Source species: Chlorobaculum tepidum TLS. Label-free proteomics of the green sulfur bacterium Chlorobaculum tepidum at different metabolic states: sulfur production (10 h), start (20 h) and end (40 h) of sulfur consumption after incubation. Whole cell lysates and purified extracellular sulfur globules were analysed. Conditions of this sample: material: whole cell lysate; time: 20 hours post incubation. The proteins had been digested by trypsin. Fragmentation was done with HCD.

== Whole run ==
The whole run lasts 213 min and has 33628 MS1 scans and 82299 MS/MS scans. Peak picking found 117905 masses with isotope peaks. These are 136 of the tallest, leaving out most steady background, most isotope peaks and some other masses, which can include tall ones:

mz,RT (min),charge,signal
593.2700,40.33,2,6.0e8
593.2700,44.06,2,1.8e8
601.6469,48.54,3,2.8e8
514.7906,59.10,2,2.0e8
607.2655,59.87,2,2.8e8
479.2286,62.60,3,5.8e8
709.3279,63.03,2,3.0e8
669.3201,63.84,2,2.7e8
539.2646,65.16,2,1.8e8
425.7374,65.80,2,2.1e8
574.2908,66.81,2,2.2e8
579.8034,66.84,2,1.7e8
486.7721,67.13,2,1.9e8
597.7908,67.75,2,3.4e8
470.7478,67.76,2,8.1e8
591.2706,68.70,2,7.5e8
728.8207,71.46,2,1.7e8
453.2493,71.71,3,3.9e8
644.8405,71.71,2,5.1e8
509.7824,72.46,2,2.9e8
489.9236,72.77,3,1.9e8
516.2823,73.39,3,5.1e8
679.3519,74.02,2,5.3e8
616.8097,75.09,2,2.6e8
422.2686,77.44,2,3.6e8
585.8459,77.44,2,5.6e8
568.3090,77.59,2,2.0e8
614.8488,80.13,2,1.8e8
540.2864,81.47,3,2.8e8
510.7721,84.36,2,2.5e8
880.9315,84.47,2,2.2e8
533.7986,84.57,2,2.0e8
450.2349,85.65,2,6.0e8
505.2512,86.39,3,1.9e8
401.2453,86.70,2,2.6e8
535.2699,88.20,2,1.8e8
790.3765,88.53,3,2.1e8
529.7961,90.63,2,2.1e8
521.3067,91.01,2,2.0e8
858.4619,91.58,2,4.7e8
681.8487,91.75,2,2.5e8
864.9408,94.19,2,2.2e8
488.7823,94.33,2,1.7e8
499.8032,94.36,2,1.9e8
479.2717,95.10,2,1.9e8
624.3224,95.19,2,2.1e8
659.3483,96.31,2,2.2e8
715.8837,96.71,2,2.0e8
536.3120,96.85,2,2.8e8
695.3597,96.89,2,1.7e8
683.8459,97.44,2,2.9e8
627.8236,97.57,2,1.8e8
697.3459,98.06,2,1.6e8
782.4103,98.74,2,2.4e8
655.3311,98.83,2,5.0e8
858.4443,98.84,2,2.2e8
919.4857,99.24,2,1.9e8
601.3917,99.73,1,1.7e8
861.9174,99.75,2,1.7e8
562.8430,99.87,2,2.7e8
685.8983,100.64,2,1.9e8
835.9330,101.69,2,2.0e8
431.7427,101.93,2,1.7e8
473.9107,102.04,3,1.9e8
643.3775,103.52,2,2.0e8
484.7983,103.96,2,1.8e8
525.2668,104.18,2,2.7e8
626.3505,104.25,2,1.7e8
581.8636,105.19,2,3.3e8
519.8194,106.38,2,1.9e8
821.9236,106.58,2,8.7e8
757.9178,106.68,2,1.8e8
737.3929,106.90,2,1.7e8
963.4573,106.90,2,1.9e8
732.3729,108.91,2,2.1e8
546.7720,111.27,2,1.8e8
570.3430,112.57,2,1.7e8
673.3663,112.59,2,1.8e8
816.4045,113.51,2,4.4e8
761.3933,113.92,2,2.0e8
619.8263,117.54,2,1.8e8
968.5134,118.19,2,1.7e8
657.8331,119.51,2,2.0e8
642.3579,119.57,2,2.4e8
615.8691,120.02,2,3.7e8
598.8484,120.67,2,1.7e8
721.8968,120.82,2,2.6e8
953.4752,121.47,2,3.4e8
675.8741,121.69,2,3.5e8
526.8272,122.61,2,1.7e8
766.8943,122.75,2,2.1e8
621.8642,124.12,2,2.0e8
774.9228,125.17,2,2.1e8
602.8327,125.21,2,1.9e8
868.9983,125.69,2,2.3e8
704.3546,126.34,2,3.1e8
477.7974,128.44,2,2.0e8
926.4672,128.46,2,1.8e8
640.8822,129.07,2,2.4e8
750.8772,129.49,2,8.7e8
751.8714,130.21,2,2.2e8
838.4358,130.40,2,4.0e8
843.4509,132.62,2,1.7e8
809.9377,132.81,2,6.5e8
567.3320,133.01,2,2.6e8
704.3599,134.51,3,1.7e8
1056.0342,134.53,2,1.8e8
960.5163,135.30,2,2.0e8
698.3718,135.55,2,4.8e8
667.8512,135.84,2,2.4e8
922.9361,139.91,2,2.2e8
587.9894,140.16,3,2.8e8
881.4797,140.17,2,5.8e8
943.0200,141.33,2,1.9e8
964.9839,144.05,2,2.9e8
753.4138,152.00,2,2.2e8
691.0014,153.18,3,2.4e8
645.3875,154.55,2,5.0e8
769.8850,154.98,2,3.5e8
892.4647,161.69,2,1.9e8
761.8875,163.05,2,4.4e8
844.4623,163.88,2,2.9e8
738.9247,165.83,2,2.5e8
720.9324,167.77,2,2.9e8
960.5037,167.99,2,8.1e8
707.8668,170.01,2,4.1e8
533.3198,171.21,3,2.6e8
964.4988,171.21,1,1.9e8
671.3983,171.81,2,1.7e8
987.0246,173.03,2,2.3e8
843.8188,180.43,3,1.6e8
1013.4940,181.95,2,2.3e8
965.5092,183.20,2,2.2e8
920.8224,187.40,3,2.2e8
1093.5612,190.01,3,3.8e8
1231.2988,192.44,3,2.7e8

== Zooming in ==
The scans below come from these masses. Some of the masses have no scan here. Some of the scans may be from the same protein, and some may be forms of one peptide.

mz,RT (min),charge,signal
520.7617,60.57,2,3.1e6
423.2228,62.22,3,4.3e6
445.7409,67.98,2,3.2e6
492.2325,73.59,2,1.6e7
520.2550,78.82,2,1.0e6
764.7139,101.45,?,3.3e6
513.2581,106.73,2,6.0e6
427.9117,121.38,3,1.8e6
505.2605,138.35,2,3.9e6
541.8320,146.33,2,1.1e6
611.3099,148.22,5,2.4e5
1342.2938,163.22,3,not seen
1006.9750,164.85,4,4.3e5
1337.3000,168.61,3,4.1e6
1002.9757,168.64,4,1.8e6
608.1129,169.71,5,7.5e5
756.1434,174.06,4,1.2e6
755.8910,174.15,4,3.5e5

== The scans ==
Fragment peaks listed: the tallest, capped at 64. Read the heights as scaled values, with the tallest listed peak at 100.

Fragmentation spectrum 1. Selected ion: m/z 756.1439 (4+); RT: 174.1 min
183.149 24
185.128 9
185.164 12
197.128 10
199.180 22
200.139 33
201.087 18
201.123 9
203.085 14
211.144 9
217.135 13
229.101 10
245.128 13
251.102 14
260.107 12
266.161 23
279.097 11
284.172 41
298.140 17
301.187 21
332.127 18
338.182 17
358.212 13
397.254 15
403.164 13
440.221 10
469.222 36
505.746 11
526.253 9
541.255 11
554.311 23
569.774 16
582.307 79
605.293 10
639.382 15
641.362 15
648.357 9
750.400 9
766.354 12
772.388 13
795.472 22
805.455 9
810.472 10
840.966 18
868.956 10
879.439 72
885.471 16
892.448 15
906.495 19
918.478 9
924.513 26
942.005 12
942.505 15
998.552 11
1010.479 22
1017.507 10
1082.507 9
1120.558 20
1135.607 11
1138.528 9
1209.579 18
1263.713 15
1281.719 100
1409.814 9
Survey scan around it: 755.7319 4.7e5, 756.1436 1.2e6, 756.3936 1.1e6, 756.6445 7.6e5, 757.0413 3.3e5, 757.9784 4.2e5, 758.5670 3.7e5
What each peak is:
m/z 284.172: y(2) +HK
m/z 397.254: y(3) +I
m/z 639.382: y(5) +EL
m/z 795.472: y(7) +GV
m/z 924.513: y(8) +E
m/z 1281.719: y(11) +PFI
m/z 641.362: y(11)^2
m/z 1409.814: y(12) +K
m/z 805.455: y(14)^2 +EA
m/z 840.966: y(15)^2 +A
m/z 906.495: y(16)^2 +M
m/z 942.005: y(17)^2 +A
m/z 245.128: b(2) +LM
m/z 469.222: b(4) +SH
m/z 582.307: b(5) +I
m/z 750.400: b(7) +PA
m/z 879.439: b(8) +E
m/z 440.221: b(8)^2
m/z 1010.479: b(9) +M
m/z 505.746: b(9)^2
m/z 1138.528: b(10) +Q
m/z 569.774: b(10)^2
m/z 1209.579: b(11) +A
m/z 605.293: b(11)^2
m/z 266.161: y(2)-18
m/z 1263.713: y(11)-18
m/z 217.135: a(2)
m/z 554.311: a(5)
m/z 183.149: int. IP-28
m/z 200.139: int. AK
m/z 201.087: int. AE
m/z 203.085: int. AM
m/z 211.144: int. IP
m/z 260.107: int. MQ
m/z 298.140: int. PAE
m/z 332.127: int. AEM
m/z 338.182: int. SHI
m/z 358.212: int. PFI
m/z 403.164: int. AMAE
m/z 942.505: y(17)^2 iso1
Proposed peptide: LMSHIPAEMQAMAEAKPFIEGVELIHK as its M+1 isotope
Certainty: 99%
Competing matches: none in contention

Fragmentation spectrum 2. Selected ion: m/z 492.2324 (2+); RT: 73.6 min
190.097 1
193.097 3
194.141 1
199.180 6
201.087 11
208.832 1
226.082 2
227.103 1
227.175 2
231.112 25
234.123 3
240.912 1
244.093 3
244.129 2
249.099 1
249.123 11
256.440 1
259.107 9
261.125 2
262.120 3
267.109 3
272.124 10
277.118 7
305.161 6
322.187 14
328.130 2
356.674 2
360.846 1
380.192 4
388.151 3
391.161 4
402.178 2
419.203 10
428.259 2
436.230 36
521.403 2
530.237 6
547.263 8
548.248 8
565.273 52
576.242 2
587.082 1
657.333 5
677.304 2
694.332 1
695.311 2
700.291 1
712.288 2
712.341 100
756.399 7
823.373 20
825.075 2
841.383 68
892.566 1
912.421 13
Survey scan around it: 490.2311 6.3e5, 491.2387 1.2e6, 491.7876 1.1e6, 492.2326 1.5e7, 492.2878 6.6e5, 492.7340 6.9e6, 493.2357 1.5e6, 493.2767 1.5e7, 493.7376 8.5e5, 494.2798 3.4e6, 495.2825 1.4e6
What each peak is:
m/z 322.187: y(2) +FR
m/z 436.230: y(3) +N
m/z 565.273: y(4) +E
m/z 712.341: y(5) +F
m/z 356.674: y(5)^2
m/z 841.383: y(6) +E
m/z 912.421: y(7) +A
m/z 272.124: b(3) +AAE
m/z 305.161: y(2)-17
m/z 419.203: y(3)-17
m/z 547.263: y(4)-18
m/z 548.248: y(4)-17
m/z 694.332: y(5)-18
m/z 695.311: y(5)-17
m/z 823.373: y(6)-18
m/z 244.129: a(3)
m/z 201.087: int. AE
m/z 226.082: int. EN-18
m/z 234.123: int. NF-28
m/z 244.093: int. EN
m/z 249.123: int. EF-28
m/z 259.107: int. EF-18
m/z 262.120: int. NF
m/z 277.118: int. EF
m/z 391.161: int. FEN
Proposed peptide: AAEFENFR
Certainty: 99%
Competing matches: none in contention

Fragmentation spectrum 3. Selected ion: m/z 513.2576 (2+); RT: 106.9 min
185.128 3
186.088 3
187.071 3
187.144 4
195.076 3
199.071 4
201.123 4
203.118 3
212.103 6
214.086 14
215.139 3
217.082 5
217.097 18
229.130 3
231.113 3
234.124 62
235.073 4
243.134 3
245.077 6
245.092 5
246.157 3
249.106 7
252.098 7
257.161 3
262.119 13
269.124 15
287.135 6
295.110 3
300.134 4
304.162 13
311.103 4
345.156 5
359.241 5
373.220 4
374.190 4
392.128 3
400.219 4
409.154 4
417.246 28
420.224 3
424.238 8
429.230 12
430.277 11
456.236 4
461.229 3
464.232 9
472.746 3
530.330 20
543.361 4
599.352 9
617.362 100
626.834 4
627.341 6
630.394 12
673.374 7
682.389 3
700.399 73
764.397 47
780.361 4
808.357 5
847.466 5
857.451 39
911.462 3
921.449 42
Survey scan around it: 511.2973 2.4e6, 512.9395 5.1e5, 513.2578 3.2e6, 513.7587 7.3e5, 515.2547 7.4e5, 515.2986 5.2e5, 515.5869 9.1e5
What each peak is:
m/z 304.162: y(2) +ER
m/z 417.246: y(3) +L
m/z 530.330: y(4) +L
m/z 617.362: y(5) +S
m/z 764.397: y(6) +M[+15.9949]
m/z 911.462: y(7) +F
m/z 456.236: y(7)^2
m/z 262.119: b(2) +NF
m/z 409.154: b(3) +M[+15.9949]
m/z 287.135: y(2)-17
m/z 400.219: y(3)-17
m/z 599.352: y(5)-18
m/z 700.399: y(6)-64
m/z 374.190: y(6)-17^2
m/z 847.466: y(7)-64
m/z 424.238: y(7)-64^2
m/z 245.092: b(2)-17
m/z 345.156: b(3)-64
m/z 392.128: b(3)-17
m/z 234.124: a(2)
m/z 201.123: int. SL
m/z 215.139: int. LE-28
m/z 235.073: int. M[+15.9949]S
m/z 243.134: int. LE
m/z 295.110: int. FM[+15.9949]
Proposed peptide: NFM[+15.9949]SLLER
Certainty: 99%
Competing matches: none in contention

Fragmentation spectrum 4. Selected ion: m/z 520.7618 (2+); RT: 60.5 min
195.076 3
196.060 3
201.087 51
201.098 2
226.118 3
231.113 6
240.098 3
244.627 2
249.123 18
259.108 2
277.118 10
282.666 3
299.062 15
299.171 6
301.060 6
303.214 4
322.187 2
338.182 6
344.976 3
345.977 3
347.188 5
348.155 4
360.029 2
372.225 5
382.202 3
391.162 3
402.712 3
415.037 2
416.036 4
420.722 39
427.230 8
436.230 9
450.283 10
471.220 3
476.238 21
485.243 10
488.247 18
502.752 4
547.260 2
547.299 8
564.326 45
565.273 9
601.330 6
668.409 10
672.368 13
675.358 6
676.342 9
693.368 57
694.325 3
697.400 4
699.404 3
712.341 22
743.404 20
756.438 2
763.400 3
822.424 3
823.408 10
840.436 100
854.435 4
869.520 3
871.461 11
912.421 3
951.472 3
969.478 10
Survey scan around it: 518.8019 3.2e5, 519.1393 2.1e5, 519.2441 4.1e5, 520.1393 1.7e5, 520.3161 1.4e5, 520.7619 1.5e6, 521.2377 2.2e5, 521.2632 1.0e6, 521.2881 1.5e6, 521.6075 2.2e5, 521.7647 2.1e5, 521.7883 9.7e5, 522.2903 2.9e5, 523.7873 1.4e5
What each peak is:
m/z 303.214: y(2) +RK
m/z 450.283: y(3) +F
m/z 564.326: y(4) +N
m/z 282.666: y(4)^2
m/z 693.368: y(5) +E
m/z 347.188: y(5)^2
m/z 840.436: y(6) +F
m/z 420.722: y(6)^2
m/z 969.478: y(7) +E
m/z 485.243: y(7)^2
m/z 201.087: b(2) +AE
m/z 348.155: b(3) +F
m/z 547.299: y(4)-17
m/z 675.358: y(5)-18
m/z 676.342: y(5)-17
m/z 338.182: y(5)-18^2
m/z 822.424: y(6)-18
m/z 823.408: y(6)-17
m/z 951.472: y(7)-18
m/z 476.238: y(7)-18^2
m/z 249.123: int. EF-28
m/z 259.108: int. EF-18
m/z 277.118: int. EF
m/z 391.162: int. FEN
m/z 547.260: int. ENFR
Proposed peptide: AEFENFRK
Certainty: 99%
Competing matches: none in contention

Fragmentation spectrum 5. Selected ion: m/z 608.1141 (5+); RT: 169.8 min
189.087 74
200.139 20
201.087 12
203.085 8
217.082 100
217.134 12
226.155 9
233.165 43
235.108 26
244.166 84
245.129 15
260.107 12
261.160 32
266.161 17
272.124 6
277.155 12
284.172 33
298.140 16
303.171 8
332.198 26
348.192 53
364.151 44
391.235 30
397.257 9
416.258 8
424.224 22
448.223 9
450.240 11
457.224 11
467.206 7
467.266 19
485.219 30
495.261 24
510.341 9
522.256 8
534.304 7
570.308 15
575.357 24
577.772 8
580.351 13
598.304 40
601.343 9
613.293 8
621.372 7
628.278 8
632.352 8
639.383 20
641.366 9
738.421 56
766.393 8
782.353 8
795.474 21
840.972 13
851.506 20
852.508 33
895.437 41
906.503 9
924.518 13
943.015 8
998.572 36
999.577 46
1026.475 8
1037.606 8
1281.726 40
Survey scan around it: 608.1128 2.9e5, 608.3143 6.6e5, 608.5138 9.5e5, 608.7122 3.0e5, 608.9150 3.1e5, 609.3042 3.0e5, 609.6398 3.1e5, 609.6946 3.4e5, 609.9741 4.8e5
What each peak is:
m/z 284.172: y(2) +HK
m/z 397.257: y(3) +I
m/z 510.341: y(4) +L
m/z 639.383: y(5) +E
m/z 795.474: y(7) +GV
m/z 924.518: y(8) +E
m/z 1037.606: y(9) +I
m/z 1281.726: y(11) +PF
m/z 641.366: y(11)^2
m/z 840.972: y(15)^2
m/z 485.219: b(4)
m/z 598.304: b(5) +I
m/z 766.393: b(7) +PA
m/z 895.437: b(8) +E
m/z 448.223: b(8)^2
m/z 1026.475: b(9) +M
m/z 577.772: b(10)^2 +Q
m/z 613.293: b(11)^2 +A
m/z 266.161: y(2)-18
m/z 621.372: y(5)-18
m/z 467.206: b(4)-18
m/z 534.304: b(5)-64
m/z 457.224: a(4)
m/z 570.308: a(5)
m/z 272.124: int. AEA
m/z 298.140: int. PAE
m/z 628.278: int. PAEMQA
Proposed peptide: LM[+15.9949]SHIPAEMQAMAEAKPFIEGVELIHK
Certainty: 99%
Competing matches: none in contention

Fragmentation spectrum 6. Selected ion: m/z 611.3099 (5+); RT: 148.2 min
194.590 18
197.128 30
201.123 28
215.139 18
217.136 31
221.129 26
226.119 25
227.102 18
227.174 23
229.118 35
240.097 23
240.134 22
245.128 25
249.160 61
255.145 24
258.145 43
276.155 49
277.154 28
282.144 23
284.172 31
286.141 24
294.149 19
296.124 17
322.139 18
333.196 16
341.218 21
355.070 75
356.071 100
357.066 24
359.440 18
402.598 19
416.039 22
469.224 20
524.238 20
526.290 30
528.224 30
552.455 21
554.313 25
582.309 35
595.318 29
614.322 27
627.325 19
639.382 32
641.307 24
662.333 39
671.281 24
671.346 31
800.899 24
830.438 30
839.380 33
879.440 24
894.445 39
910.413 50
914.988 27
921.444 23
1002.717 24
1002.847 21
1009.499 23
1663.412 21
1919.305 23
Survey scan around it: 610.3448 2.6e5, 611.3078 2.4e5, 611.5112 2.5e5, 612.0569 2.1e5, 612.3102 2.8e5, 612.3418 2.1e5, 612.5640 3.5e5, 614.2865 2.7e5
What each peak is:
m/z 284.172: y(2) +HK
m/z 639.382: y(5) +ELI
m/z 469.224: b(4)
m/z 582.309: b(5) +I
m/z 879.440: b(8) +PAE
m/z 217.136: a(2)
m/z 554.313: a(5)
Proposed peptide: LMSHIPAEM[+15.9949]QAM[+15.9949]AEAKPFIEGVELIHK
Certainty: 60%
Competing matches: anything else (prob. 40%)

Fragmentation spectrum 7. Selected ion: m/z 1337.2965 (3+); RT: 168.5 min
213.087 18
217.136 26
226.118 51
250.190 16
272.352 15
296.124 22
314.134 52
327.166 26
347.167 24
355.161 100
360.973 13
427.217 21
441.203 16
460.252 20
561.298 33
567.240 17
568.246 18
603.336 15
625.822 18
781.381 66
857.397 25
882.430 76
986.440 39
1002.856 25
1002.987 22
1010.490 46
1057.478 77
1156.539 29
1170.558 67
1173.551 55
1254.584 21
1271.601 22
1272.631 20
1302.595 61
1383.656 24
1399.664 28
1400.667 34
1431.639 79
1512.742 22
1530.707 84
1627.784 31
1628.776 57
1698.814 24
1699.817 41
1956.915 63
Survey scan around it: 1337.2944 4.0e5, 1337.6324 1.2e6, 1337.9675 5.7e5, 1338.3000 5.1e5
What each peak is:
m/z 347.167: y(3) +GDR
m/z 460.252: y(4) +L
m/z 561.298: y(5) +T
m/z 781.381: y(7) +GY
m/z 882.430: y(8) +T
m/z 1010.490: y(9) +Q
m/z 1173.551: y(10) +Y
m/z 1302.595: y(11) +E
m/z 1431.639: y(12) +E
m/z 1530.707: y(13) +V
m/z 1956.915: y(17)
m/z 857.397: b(7)
m/z 986.440: b(8) +E
m/z 1057.478: b(9) +A
m/z 1170.558: b(10) +I
m/z 1271.601: b(11) +T
m/z 1399.664: b(12) +Q
m/z 1512.742: b(13) +I
m/z 1627.784: b(14) +D
m/z 1698.814: b(15) +A
m/z 1254.584: b(11)-17
m/z 217.136: a(2)
m/z 213.087: int. PD
m/z 226.118: int. APG
m/z 296.124: int. PDT-18
m/z 314.134: int. PDT
m/z 355.161: int. PGAE
m/z 427.217: int. PDTI
m/z 567.240: int. PGAEPD
m/z 568.246: int. PGAEPD iso1
m/z 1400.667: b(12) iso1
m/z 1628.776: b(14) iso1
m/z 1699.817: b(15) iso1
Proposed peptide: MLDVNFHEAITQIDAPGAEPDTIVEEYQTGYTLGDR as its M+1 isotope
Certainty: 99%
Competing matches: none in contention

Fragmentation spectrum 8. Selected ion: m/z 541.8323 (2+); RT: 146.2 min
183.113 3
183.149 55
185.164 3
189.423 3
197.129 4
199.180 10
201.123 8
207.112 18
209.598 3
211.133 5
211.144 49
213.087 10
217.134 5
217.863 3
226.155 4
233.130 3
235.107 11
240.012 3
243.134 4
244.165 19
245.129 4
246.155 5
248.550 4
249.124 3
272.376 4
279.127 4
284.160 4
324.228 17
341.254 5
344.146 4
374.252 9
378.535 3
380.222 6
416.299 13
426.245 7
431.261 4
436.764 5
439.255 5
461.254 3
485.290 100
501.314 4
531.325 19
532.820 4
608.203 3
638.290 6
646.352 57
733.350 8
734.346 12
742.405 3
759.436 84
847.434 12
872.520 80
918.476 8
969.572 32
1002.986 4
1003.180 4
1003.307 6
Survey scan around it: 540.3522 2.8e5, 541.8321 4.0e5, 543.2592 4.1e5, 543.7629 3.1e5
What each peak is:
m/z 416.299: y(3) +LKR
m/z 531.325: y(4) +D
m/z 646.352: y(5) +D
m/z 759.436: y(6) +I
m/z 380.222: y(6)^2
m/z 872.520: y(7) +L
m/z 436.764: y(7)^2
m/z 969.572: y(8) +P
m/z 485.290: y(8)^2
m/z 211.144: b(2) +LP
m/z 324.228: b(3) +L
m/z 742.405: y(6)-17
m/z 183.149: a(2)
m/z 344.146: int. IDD
m/z 439.255: int. PLID
Proposed peptide: LPLIDDLKR
Certainty: 99%
Competing matches: none in contention

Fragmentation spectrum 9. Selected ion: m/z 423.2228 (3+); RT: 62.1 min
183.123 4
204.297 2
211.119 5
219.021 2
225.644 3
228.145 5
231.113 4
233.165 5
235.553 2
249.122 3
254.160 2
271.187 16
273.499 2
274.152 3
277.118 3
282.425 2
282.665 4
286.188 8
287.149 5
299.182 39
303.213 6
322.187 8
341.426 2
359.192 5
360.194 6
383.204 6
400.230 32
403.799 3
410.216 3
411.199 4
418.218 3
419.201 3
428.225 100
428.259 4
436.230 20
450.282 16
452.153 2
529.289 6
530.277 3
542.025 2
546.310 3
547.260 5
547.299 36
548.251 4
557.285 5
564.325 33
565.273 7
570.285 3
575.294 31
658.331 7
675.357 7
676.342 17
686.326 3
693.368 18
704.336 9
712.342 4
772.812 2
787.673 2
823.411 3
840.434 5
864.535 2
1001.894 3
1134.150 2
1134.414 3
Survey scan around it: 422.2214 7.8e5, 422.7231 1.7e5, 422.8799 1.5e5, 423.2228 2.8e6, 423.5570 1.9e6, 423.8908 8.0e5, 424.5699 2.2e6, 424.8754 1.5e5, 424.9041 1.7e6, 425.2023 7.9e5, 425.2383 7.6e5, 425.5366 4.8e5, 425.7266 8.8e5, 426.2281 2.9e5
Compared with scan 4, this peptide measures about 227.14 Da heavier. Recurring here: scan 4's y(2), y(3), y(4), y(4)^2, y(5) and y(6). Moved by the same mass: that scan's b(2) to 428.225 (b(4) here), b(3) to 575.294 (b(5) here).
What each peak is:
m/z 303.213: y(2) +RK
m/z 450.282: y(3) +F
m/z 225.644: y(3)^2
m/z 564.325: y(4) +N
m/z 282.665: y(4)^2
m/z 693.368: y(5) +E
m/z 840.434: y(6) +F
m/z 228.145: b(2) +RA
m/z 299.182: b(3) +A
m/z 428.225: b(4) +E
m/z 575.294: b(5) +F
m/z 704.336: b(6) +E
m/z 286.188: y(2)-17
m/z 546.310: y(4)-18
m/z 547.299: y(4)-17
m/z 274.152: y(4)-17^2
m/z 675.357: y(5)-18
m/z 676.342: y(5)-17
m/z 823.411: y(6)-17
m/z 211.119: b(2)-17
m/z 410.216: b(4)-18
m/z 411.199: b(4)-17
m/z 557.285: b(5)-18
m/z 686.326: b(6)-18
m/z 271.187: a(3)
m/z 400.230: a(4)
m/z 249.122: int. EF-28
m/z 277.118: int. EF
m/z 418.218: int. NFR
m/z 547.260: int. ENFR
Proposed peptide: RAAEFENFRK
Certainty: 99%
Competing matches: none in contention

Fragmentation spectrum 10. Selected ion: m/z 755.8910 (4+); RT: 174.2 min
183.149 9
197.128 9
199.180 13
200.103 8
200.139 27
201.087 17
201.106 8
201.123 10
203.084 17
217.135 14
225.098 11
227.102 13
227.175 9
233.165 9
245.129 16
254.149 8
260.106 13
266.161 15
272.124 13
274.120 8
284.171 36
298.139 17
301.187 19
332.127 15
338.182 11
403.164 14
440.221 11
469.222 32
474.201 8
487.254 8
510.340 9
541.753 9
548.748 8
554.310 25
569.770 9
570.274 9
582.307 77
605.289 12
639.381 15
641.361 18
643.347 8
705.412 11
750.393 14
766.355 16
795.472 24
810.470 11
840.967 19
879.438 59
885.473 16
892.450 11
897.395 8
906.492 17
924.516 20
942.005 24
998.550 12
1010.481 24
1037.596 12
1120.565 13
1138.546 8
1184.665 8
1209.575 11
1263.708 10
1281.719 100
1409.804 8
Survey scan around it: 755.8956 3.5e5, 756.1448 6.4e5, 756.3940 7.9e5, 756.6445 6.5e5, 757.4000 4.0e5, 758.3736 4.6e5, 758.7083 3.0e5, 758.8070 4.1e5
Relative to scan 5, this peptide measures about 16.00 Da lighter. Shared peaks include scan 5's y(4), y(5), y(7), y(8), y(9), y(11), y(11)^2 and y(15)^2. Moved by the same mass, divided by the ion's charge: that scan's b(4) to 469.222, b(5) to 582.307, b(7) to 750.393, b(8) to 879.438, b(8)^2 to 440.221.
What each peak is:
m/z 284.171: y(2) +HK
m/z 510.340: y(4) +LI
m/z 639.381: y(5) +E
m/z 795.472: y(7) +GV
m/z 924.516: y(8) +E
m/z 1037.596: y(9) +I
m/z 1184.665: y(10) +F
m/z 1281.719: y(11) +P
m/z 641.361: y(11)^2
m/z 1409.804: y(12) +K
m/z 705.412: y(12)^2
m/z 840.967: y(15)^2 +AEA
m/z 906.492: y(16)^2 +M
m/z 942.005: y(17)^2 +A
m/z 245.129: b(2) +LM
m/z 469.222: b(4) +SH
m/z 582.307: b(5) +I
m/z 750.393: b(7) +PA
m/z 879.438: b(8) +E
m/z 440.221: b(8)^2
m/z 1010.481: b(9) +M
m/z 1138.546: b(10) +Q
m/z 569.770: b(10)^2
m/z 1209.575: b(11) +A
m/z 605.289: b(11)^2
m/z 266.161: y(2)-18
m/z 1263.708: y(11)-18
m/z 217.135: a(2)
m/z 554.310: a(5)
m/z 199.180: int. LI-28
m/z 200.103: int. QA
m/z 200.139: int. AK
m/z 201.087: int. AE
m/z 203.084: int. AM
m/z 225.098: int. SH
m/z 227.175: int. LI
m/z 260.106: int. MQ
m/z 272.124: int. AEA
m/z 274.120: int. AMA
m/z 298.139: int. PAE
m/z 332.127: int. AEM
m/z 338.182: int. SHI
m/z 403.164: int. AMAE
m/z 487.254: int. PFIE
m/z 643.347: int. PFIEGV
m/z 570.274: b(10)^2 iso1
Proposed peptide: LMSHIPAEMQAMAEAKPFIEGVELIHK
Certainty: 99%
Competing matches: none in contention

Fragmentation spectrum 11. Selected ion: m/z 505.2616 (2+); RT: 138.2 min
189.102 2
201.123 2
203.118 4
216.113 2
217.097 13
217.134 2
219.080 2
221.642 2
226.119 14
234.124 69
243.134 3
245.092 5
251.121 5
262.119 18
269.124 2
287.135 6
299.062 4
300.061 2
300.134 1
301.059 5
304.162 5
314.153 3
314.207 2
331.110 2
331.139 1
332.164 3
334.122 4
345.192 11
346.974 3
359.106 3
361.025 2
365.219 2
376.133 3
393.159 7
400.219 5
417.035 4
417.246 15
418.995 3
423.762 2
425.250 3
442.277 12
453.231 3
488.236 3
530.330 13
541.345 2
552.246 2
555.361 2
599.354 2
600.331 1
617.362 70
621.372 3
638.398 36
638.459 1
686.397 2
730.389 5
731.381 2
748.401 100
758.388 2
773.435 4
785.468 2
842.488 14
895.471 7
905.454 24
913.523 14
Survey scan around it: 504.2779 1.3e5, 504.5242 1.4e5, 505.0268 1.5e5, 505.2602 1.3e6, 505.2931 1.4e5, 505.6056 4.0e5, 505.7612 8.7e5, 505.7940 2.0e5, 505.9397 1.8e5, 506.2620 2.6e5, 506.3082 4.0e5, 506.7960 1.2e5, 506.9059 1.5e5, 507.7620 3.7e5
Compared with scan 3, this peptide measures about 15.99 Da lighter. The peaks in common include that scan's b(2), y(2), y(3), y(4) and y(5). Shifted by that mass: that scan's b(3) to 393.159, y(6) to 748.401, y(7) to 895.471.
What each peak is:
m/z 304.162: y(2) +ER
m/z 417.246: y(3) +L
m/z 530.330: y(4) +L
m/z 617.362: y(5) +S
m/z 748.401: y(6) +M
m/z 895.471: y(7) +F
m/z 262.119: b(2) +NF
m/z 393.159: b(3) +M
m/z 287.135: y(2)-17
m/z 400.219: y(3)-17
m/z 599.354: y(5)-18
m/z 600.331: y(5)-17
m/z 730.389: y(6)-18
m/z 731.381: y(6)-17
m/z 245.092: b(2)-17
m/z 376.133: b(3)-17
m/z 234.124: a(2)
m/z 201.123: int. SL
m/z 219.080: int. MS
m/z 243.134: int. LE
m/z 314.153: int. MSL-18
m/z 314.207: int. SLL
m/z 332.164: int. MSL
Proposed peptide: NFMSLLER
Certainty: 99%
Competing matches: none in contention

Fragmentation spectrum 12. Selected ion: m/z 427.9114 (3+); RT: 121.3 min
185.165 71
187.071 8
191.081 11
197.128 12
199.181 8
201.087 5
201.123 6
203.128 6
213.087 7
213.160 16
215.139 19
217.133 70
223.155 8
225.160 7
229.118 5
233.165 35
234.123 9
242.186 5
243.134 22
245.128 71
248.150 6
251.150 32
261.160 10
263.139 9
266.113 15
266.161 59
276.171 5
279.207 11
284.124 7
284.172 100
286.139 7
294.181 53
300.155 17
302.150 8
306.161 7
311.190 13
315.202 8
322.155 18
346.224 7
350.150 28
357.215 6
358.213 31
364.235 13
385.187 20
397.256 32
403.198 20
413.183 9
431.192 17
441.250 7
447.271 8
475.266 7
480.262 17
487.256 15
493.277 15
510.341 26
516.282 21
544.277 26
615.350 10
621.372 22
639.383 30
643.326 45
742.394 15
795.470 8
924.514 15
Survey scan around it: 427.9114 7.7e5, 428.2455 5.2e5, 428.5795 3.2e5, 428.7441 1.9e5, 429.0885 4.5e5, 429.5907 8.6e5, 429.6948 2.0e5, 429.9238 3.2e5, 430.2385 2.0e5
Against scan 10, this peptide measures about 1738.82 Da lighter. The peaks in common include scan 10's y(2), y(4), y(5), y(7) and y(8).
What each peak is:
m/z 284.172: y(2) +HK
m/z 397.256: y(3) +I
m/z 510.341: y(4) +L
m/z 639.383: y(5) +E
m/z 795.470: y(7) +GV
m/z 924.514: y(8) +E
m/z 245.128: b(2) +PF
m/z 358.213: b(3) +I
m/z 487.256: b(4) +E
m/z 544.277: b(5) +G
m/z 266.161: y(2)-18
m/z 621.372: y(5)-18
m/z 311.190: y(5)-18^2
m/z 217.133: a(2)
m/z 516.282: a(5)
m/z 286.139: int. EGV
m/z 300.155: int. IEG
m/z 364.235: int. LIH
m/z 493.277: int. ELIH
Proposed peptide: PFIEGVELIHK
Certainty: 99%
Competing matches: none in contention

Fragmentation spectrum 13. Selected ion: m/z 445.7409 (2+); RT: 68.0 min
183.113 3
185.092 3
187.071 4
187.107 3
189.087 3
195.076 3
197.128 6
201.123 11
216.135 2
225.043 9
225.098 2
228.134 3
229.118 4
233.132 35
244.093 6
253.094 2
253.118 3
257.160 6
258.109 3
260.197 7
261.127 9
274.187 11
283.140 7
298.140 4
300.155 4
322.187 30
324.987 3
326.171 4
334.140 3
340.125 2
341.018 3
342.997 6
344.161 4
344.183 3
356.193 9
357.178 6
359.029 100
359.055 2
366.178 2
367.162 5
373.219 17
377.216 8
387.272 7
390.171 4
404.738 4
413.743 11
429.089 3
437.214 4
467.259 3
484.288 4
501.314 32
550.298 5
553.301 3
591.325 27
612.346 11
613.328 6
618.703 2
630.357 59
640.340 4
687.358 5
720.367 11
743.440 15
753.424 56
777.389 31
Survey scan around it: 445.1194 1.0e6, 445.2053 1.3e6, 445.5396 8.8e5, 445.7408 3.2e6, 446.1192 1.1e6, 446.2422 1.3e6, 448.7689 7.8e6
What each peak is:
m/z 274.187: y(2) +VR
m/z 387.272: y(3) +I
m/z 501.314: y(4) +N
m/z 630.357: y(5) +E
m/z 743.440: y(6) +L
m/z 261.127: b(2) +M[+15.9949]L
m/z 390.171: b(3) +E
m/z 257.160: y(2)-17
m/z 484.288: y(4)-17
m/z 612.346: y(5)-18
m/z 613.328: y(5)-17
m/z 197.128: b(2)-64
m/z 326.171: b(3)-64
m/z 553.301: b(5)-64
m/z 233.132: a(2)
m/z 413.743: prec-64^2
m/z 357.178: int. LEN
Proposed peptide: M[+15.9949]LENIVR
Certainty: 99%
Competing matches: none in contention

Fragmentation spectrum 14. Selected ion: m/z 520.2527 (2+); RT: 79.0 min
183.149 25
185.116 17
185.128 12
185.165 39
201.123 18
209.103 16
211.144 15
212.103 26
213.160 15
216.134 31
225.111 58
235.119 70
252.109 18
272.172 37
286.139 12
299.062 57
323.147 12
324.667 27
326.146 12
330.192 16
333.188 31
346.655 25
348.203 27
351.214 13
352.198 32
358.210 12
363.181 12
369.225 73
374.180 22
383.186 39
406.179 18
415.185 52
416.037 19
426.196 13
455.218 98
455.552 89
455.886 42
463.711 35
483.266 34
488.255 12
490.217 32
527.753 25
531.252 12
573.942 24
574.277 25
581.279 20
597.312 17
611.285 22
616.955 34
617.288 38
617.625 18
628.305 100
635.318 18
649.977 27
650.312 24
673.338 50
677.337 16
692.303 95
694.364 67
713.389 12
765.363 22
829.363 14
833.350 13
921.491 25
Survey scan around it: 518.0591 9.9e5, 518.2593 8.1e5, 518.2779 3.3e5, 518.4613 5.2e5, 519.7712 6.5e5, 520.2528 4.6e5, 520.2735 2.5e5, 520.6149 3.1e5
What each peak is: no assignments
Proposed peptide: no peptide assigned
Part of the spectrum fits: SKPSTM[+15.9949]SLVAHNLPNNPPR/4 at m/z 519.77, with b(2) 216.134, y(2) 272.172, y(3) 369.225, y(4) 483.266, y(5) 597.312, y(6) 694.364, y(8) 921.491

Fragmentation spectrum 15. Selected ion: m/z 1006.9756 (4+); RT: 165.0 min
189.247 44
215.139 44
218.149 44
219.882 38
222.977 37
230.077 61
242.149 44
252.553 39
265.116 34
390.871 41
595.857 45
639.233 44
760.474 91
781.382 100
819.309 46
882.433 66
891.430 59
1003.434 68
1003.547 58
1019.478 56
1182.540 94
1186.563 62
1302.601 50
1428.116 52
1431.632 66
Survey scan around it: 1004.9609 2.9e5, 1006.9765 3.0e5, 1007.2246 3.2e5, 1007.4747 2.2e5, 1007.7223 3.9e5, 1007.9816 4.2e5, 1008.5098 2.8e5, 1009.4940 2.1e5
What each peak is:
m/z 781.382: y(7)
m/z 882.433: y(8) +T
m/z 1302.601: y(11) +EYQ
m/z 1431.632: y(12) +E
m/z 1186.563: b(10)
m/z 1182.540: b(22)-18^2
Proposed peptide: M[+15.9949]LDVNFHEAITQIDAPGAEPDTIVEEYQTGYTLGDR
Certainty: 60%
Competing matches: anything else (prob. 40%)

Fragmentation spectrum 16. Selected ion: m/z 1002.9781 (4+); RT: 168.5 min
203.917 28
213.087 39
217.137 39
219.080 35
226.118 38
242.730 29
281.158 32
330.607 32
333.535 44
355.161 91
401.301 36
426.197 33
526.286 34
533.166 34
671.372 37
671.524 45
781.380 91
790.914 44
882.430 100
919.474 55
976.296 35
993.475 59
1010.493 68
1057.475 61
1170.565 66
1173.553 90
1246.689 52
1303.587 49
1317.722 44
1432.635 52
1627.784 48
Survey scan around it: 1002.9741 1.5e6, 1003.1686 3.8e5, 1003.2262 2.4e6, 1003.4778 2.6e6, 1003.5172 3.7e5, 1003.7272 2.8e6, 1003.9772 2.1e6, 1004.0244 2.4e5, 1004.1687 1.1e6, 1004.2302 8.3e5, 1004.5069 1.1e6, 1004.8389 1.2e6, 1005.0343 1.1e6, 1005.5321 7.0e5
What each peak is:
m/z 281.158: y(5)^2
m/z 781.380: y(7) +GY
m/z 882.430: y(8) +T
m/z 1010.493: y(9) +Q
m/z 1173.553: y(10) +Y
m/z 1057.475: b(9)
m/z 1170.565: b(10) +I
m/z 1627.784: b(14)
m/z 993.475: y(9)-17
m/z 217.137: a(2)
m/z 213.087: int. PD
m/z 226.118: int. APG
m/z 355.161: int. PGAE
m/z 526.286: int. PDTIV
Proposed peptide: MLDVNFHEAITQIDAPGAEPDTIVEEYQTGYTLGDR
Certainty: 60%
Competing matches: anything else (prob. 40%)

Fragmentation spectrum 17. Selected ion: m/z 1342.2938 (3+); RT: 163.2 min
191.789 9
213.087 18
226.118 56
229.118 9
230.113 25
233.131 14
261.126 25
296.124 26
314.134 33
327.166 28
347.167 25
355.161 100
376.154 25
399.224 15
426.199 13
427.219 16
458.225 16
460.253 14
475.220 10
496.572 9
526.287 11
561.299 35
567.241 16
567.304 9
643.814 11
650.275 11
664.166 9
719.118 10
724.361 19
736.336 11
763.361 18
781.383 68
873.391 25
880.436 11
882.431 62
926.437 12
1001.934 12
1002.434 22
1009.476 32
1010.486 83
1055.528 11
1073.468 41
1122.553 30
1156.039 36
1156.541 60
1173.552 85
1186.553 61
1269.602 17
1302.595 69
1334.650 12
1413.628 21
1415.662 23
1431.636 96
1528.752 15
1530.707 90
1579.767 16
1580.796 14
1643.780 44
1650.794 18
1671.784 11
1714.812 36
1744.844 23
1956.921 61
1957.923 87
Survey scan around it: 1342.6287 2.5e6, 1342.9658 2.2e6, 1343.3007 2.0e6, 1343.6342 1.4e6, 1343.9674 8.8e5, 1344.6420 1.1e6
What each peak is:
m/z 347.167: y(3) +GDR
m/z 460.253: y(4) +L
m/z 561.299: y(5) +T
m/z 724.361: y(6) +Y
m/z 781.383: y(7) +G
m/z 882.431: y(8) +T
m/z 1010.486: y(9) +Q
m/z 1173.552: y(10) +Y
m/z 1302.595: y(11) +E
m/z 1431.636: y(12) +E
m/z 1530.707: y(13) +V
m/z 1744.844: y(15) +TI
m/z 1956.921: y(17) +PD
m/z 1156.039: y(21)^2
m/z 261.126: b(2) +M[+15.9949]L
m/z 376.154: b(3) +D
m/z 475.220: b(4) +V
m/z 736.336: b(6) +NF
m/z 873.391: b(7) +H
m/z 1002.434: b(8) +E
m/z 1073.468: b(9) +A
m/z 1186.553: b(10) +I
m/z 1415.662: b(12) +TQ
m/z 1528.752: b(13) +I
m/z 1643.780: b(14) +D
m/z 1714.812: b(15) +A
m/z 1413.628: y(12)-18
m/z 1009.476: b(9)-64
m/z 1122.553: b(10)-64
m/z 1269.602: b(11)-18
m/z 1579.767: b(14)-64
m/z 926.437: b(17)-17^2
m/z 233.131: a(2)
m/z 213.087: int. PD
m/z 226.118: int. APG
m/z 229.118: int. LD
m/z 230.113: int. TQ
m/z 296.124: int. PDT-18
m/z 314.134: int. PDT
m/z 355.161: int. PGAE
m/z 427.219: int. PDTI
m/z 458.225: int. TQID
m/z 526.287: int. PDTIV
m/z 567.241: int. PGAEPD
m/z 1156.541: y(21)^2 iso1
m/z 1957.923: y(17) iso1
Proposed peptide: M[+15.9949]LDVNFHEAITQIDAPGAEPDTIVEEYQTGYTLGDR
Certainty: 99%
Competing matches: none in contention

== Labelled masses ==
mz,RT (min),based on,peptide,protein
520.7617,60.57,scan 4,AEFENFRK,grpE
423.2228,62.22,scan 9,RAAEFENFRK,grpE
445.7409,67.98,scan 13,M[+15.9949]LENIVR,grpE
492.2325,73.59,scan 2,AAEFENFR,grpE
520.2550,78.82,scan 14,no label,-
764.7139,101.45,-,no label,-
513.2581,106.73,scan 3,NFM[+15.9949]SLLER,grpE
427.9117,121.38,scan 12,PFIEGVELIHK,grpE
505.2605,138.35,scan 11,NFMSLLER,grpE
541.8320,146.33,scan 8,LPLIDDLKR,grpE
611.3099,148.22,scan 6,LMSHIPAEM[+15.9949]QAM[+15.9949]AEAKPFIEGVELIHK (uncertain),"grpE, if the peptide is right"
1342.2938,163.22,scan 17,M[+15.9949]LDVNFHEAITQIDAPGAEPDTIVEEYQTGYTLGDR,grpE
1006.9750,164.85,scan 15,M[+15.9949]LDVNFHEAITQIDAPGAEPDTIVEEYQTGYTLGDR (uncertain),"grpE, if the peptide is right"
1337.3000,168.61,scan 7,MLDVNFHEAITQIDAPGAEPDTIVEEYQTGYTLGDR as its M+1 isotope,grpE
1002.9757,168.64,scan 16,MLDVNFHEAITQIDAPGAEPDTIVEEYQTGYTLGDR (uncertain),"grpE, if the peptide is right"
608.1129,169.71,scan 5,LM[+15.9949]SHIPAEMQAMAEAKPFIEGVELIHK,grpE
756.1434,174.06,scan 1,LMSHIPAEMQAMAEAKPFIEGVELIHK as its M+1 isotope,grpE
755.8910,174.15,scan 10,LMSHIPAEMQAMAEAKPFIEGVELIHK,grpE

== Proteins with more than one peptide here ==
- Scans 1, 2, 3, 4, 5, 7, 8, 9, 10, 11, 12, 13 and 17: 9 peptides of Protein GrpE (grpE, Q8KCD7). These scans cover residues 62-71, 84-90, 93-136 and 148-183 of its 194 residues. Scans 6, 15 and 16 may belong here too.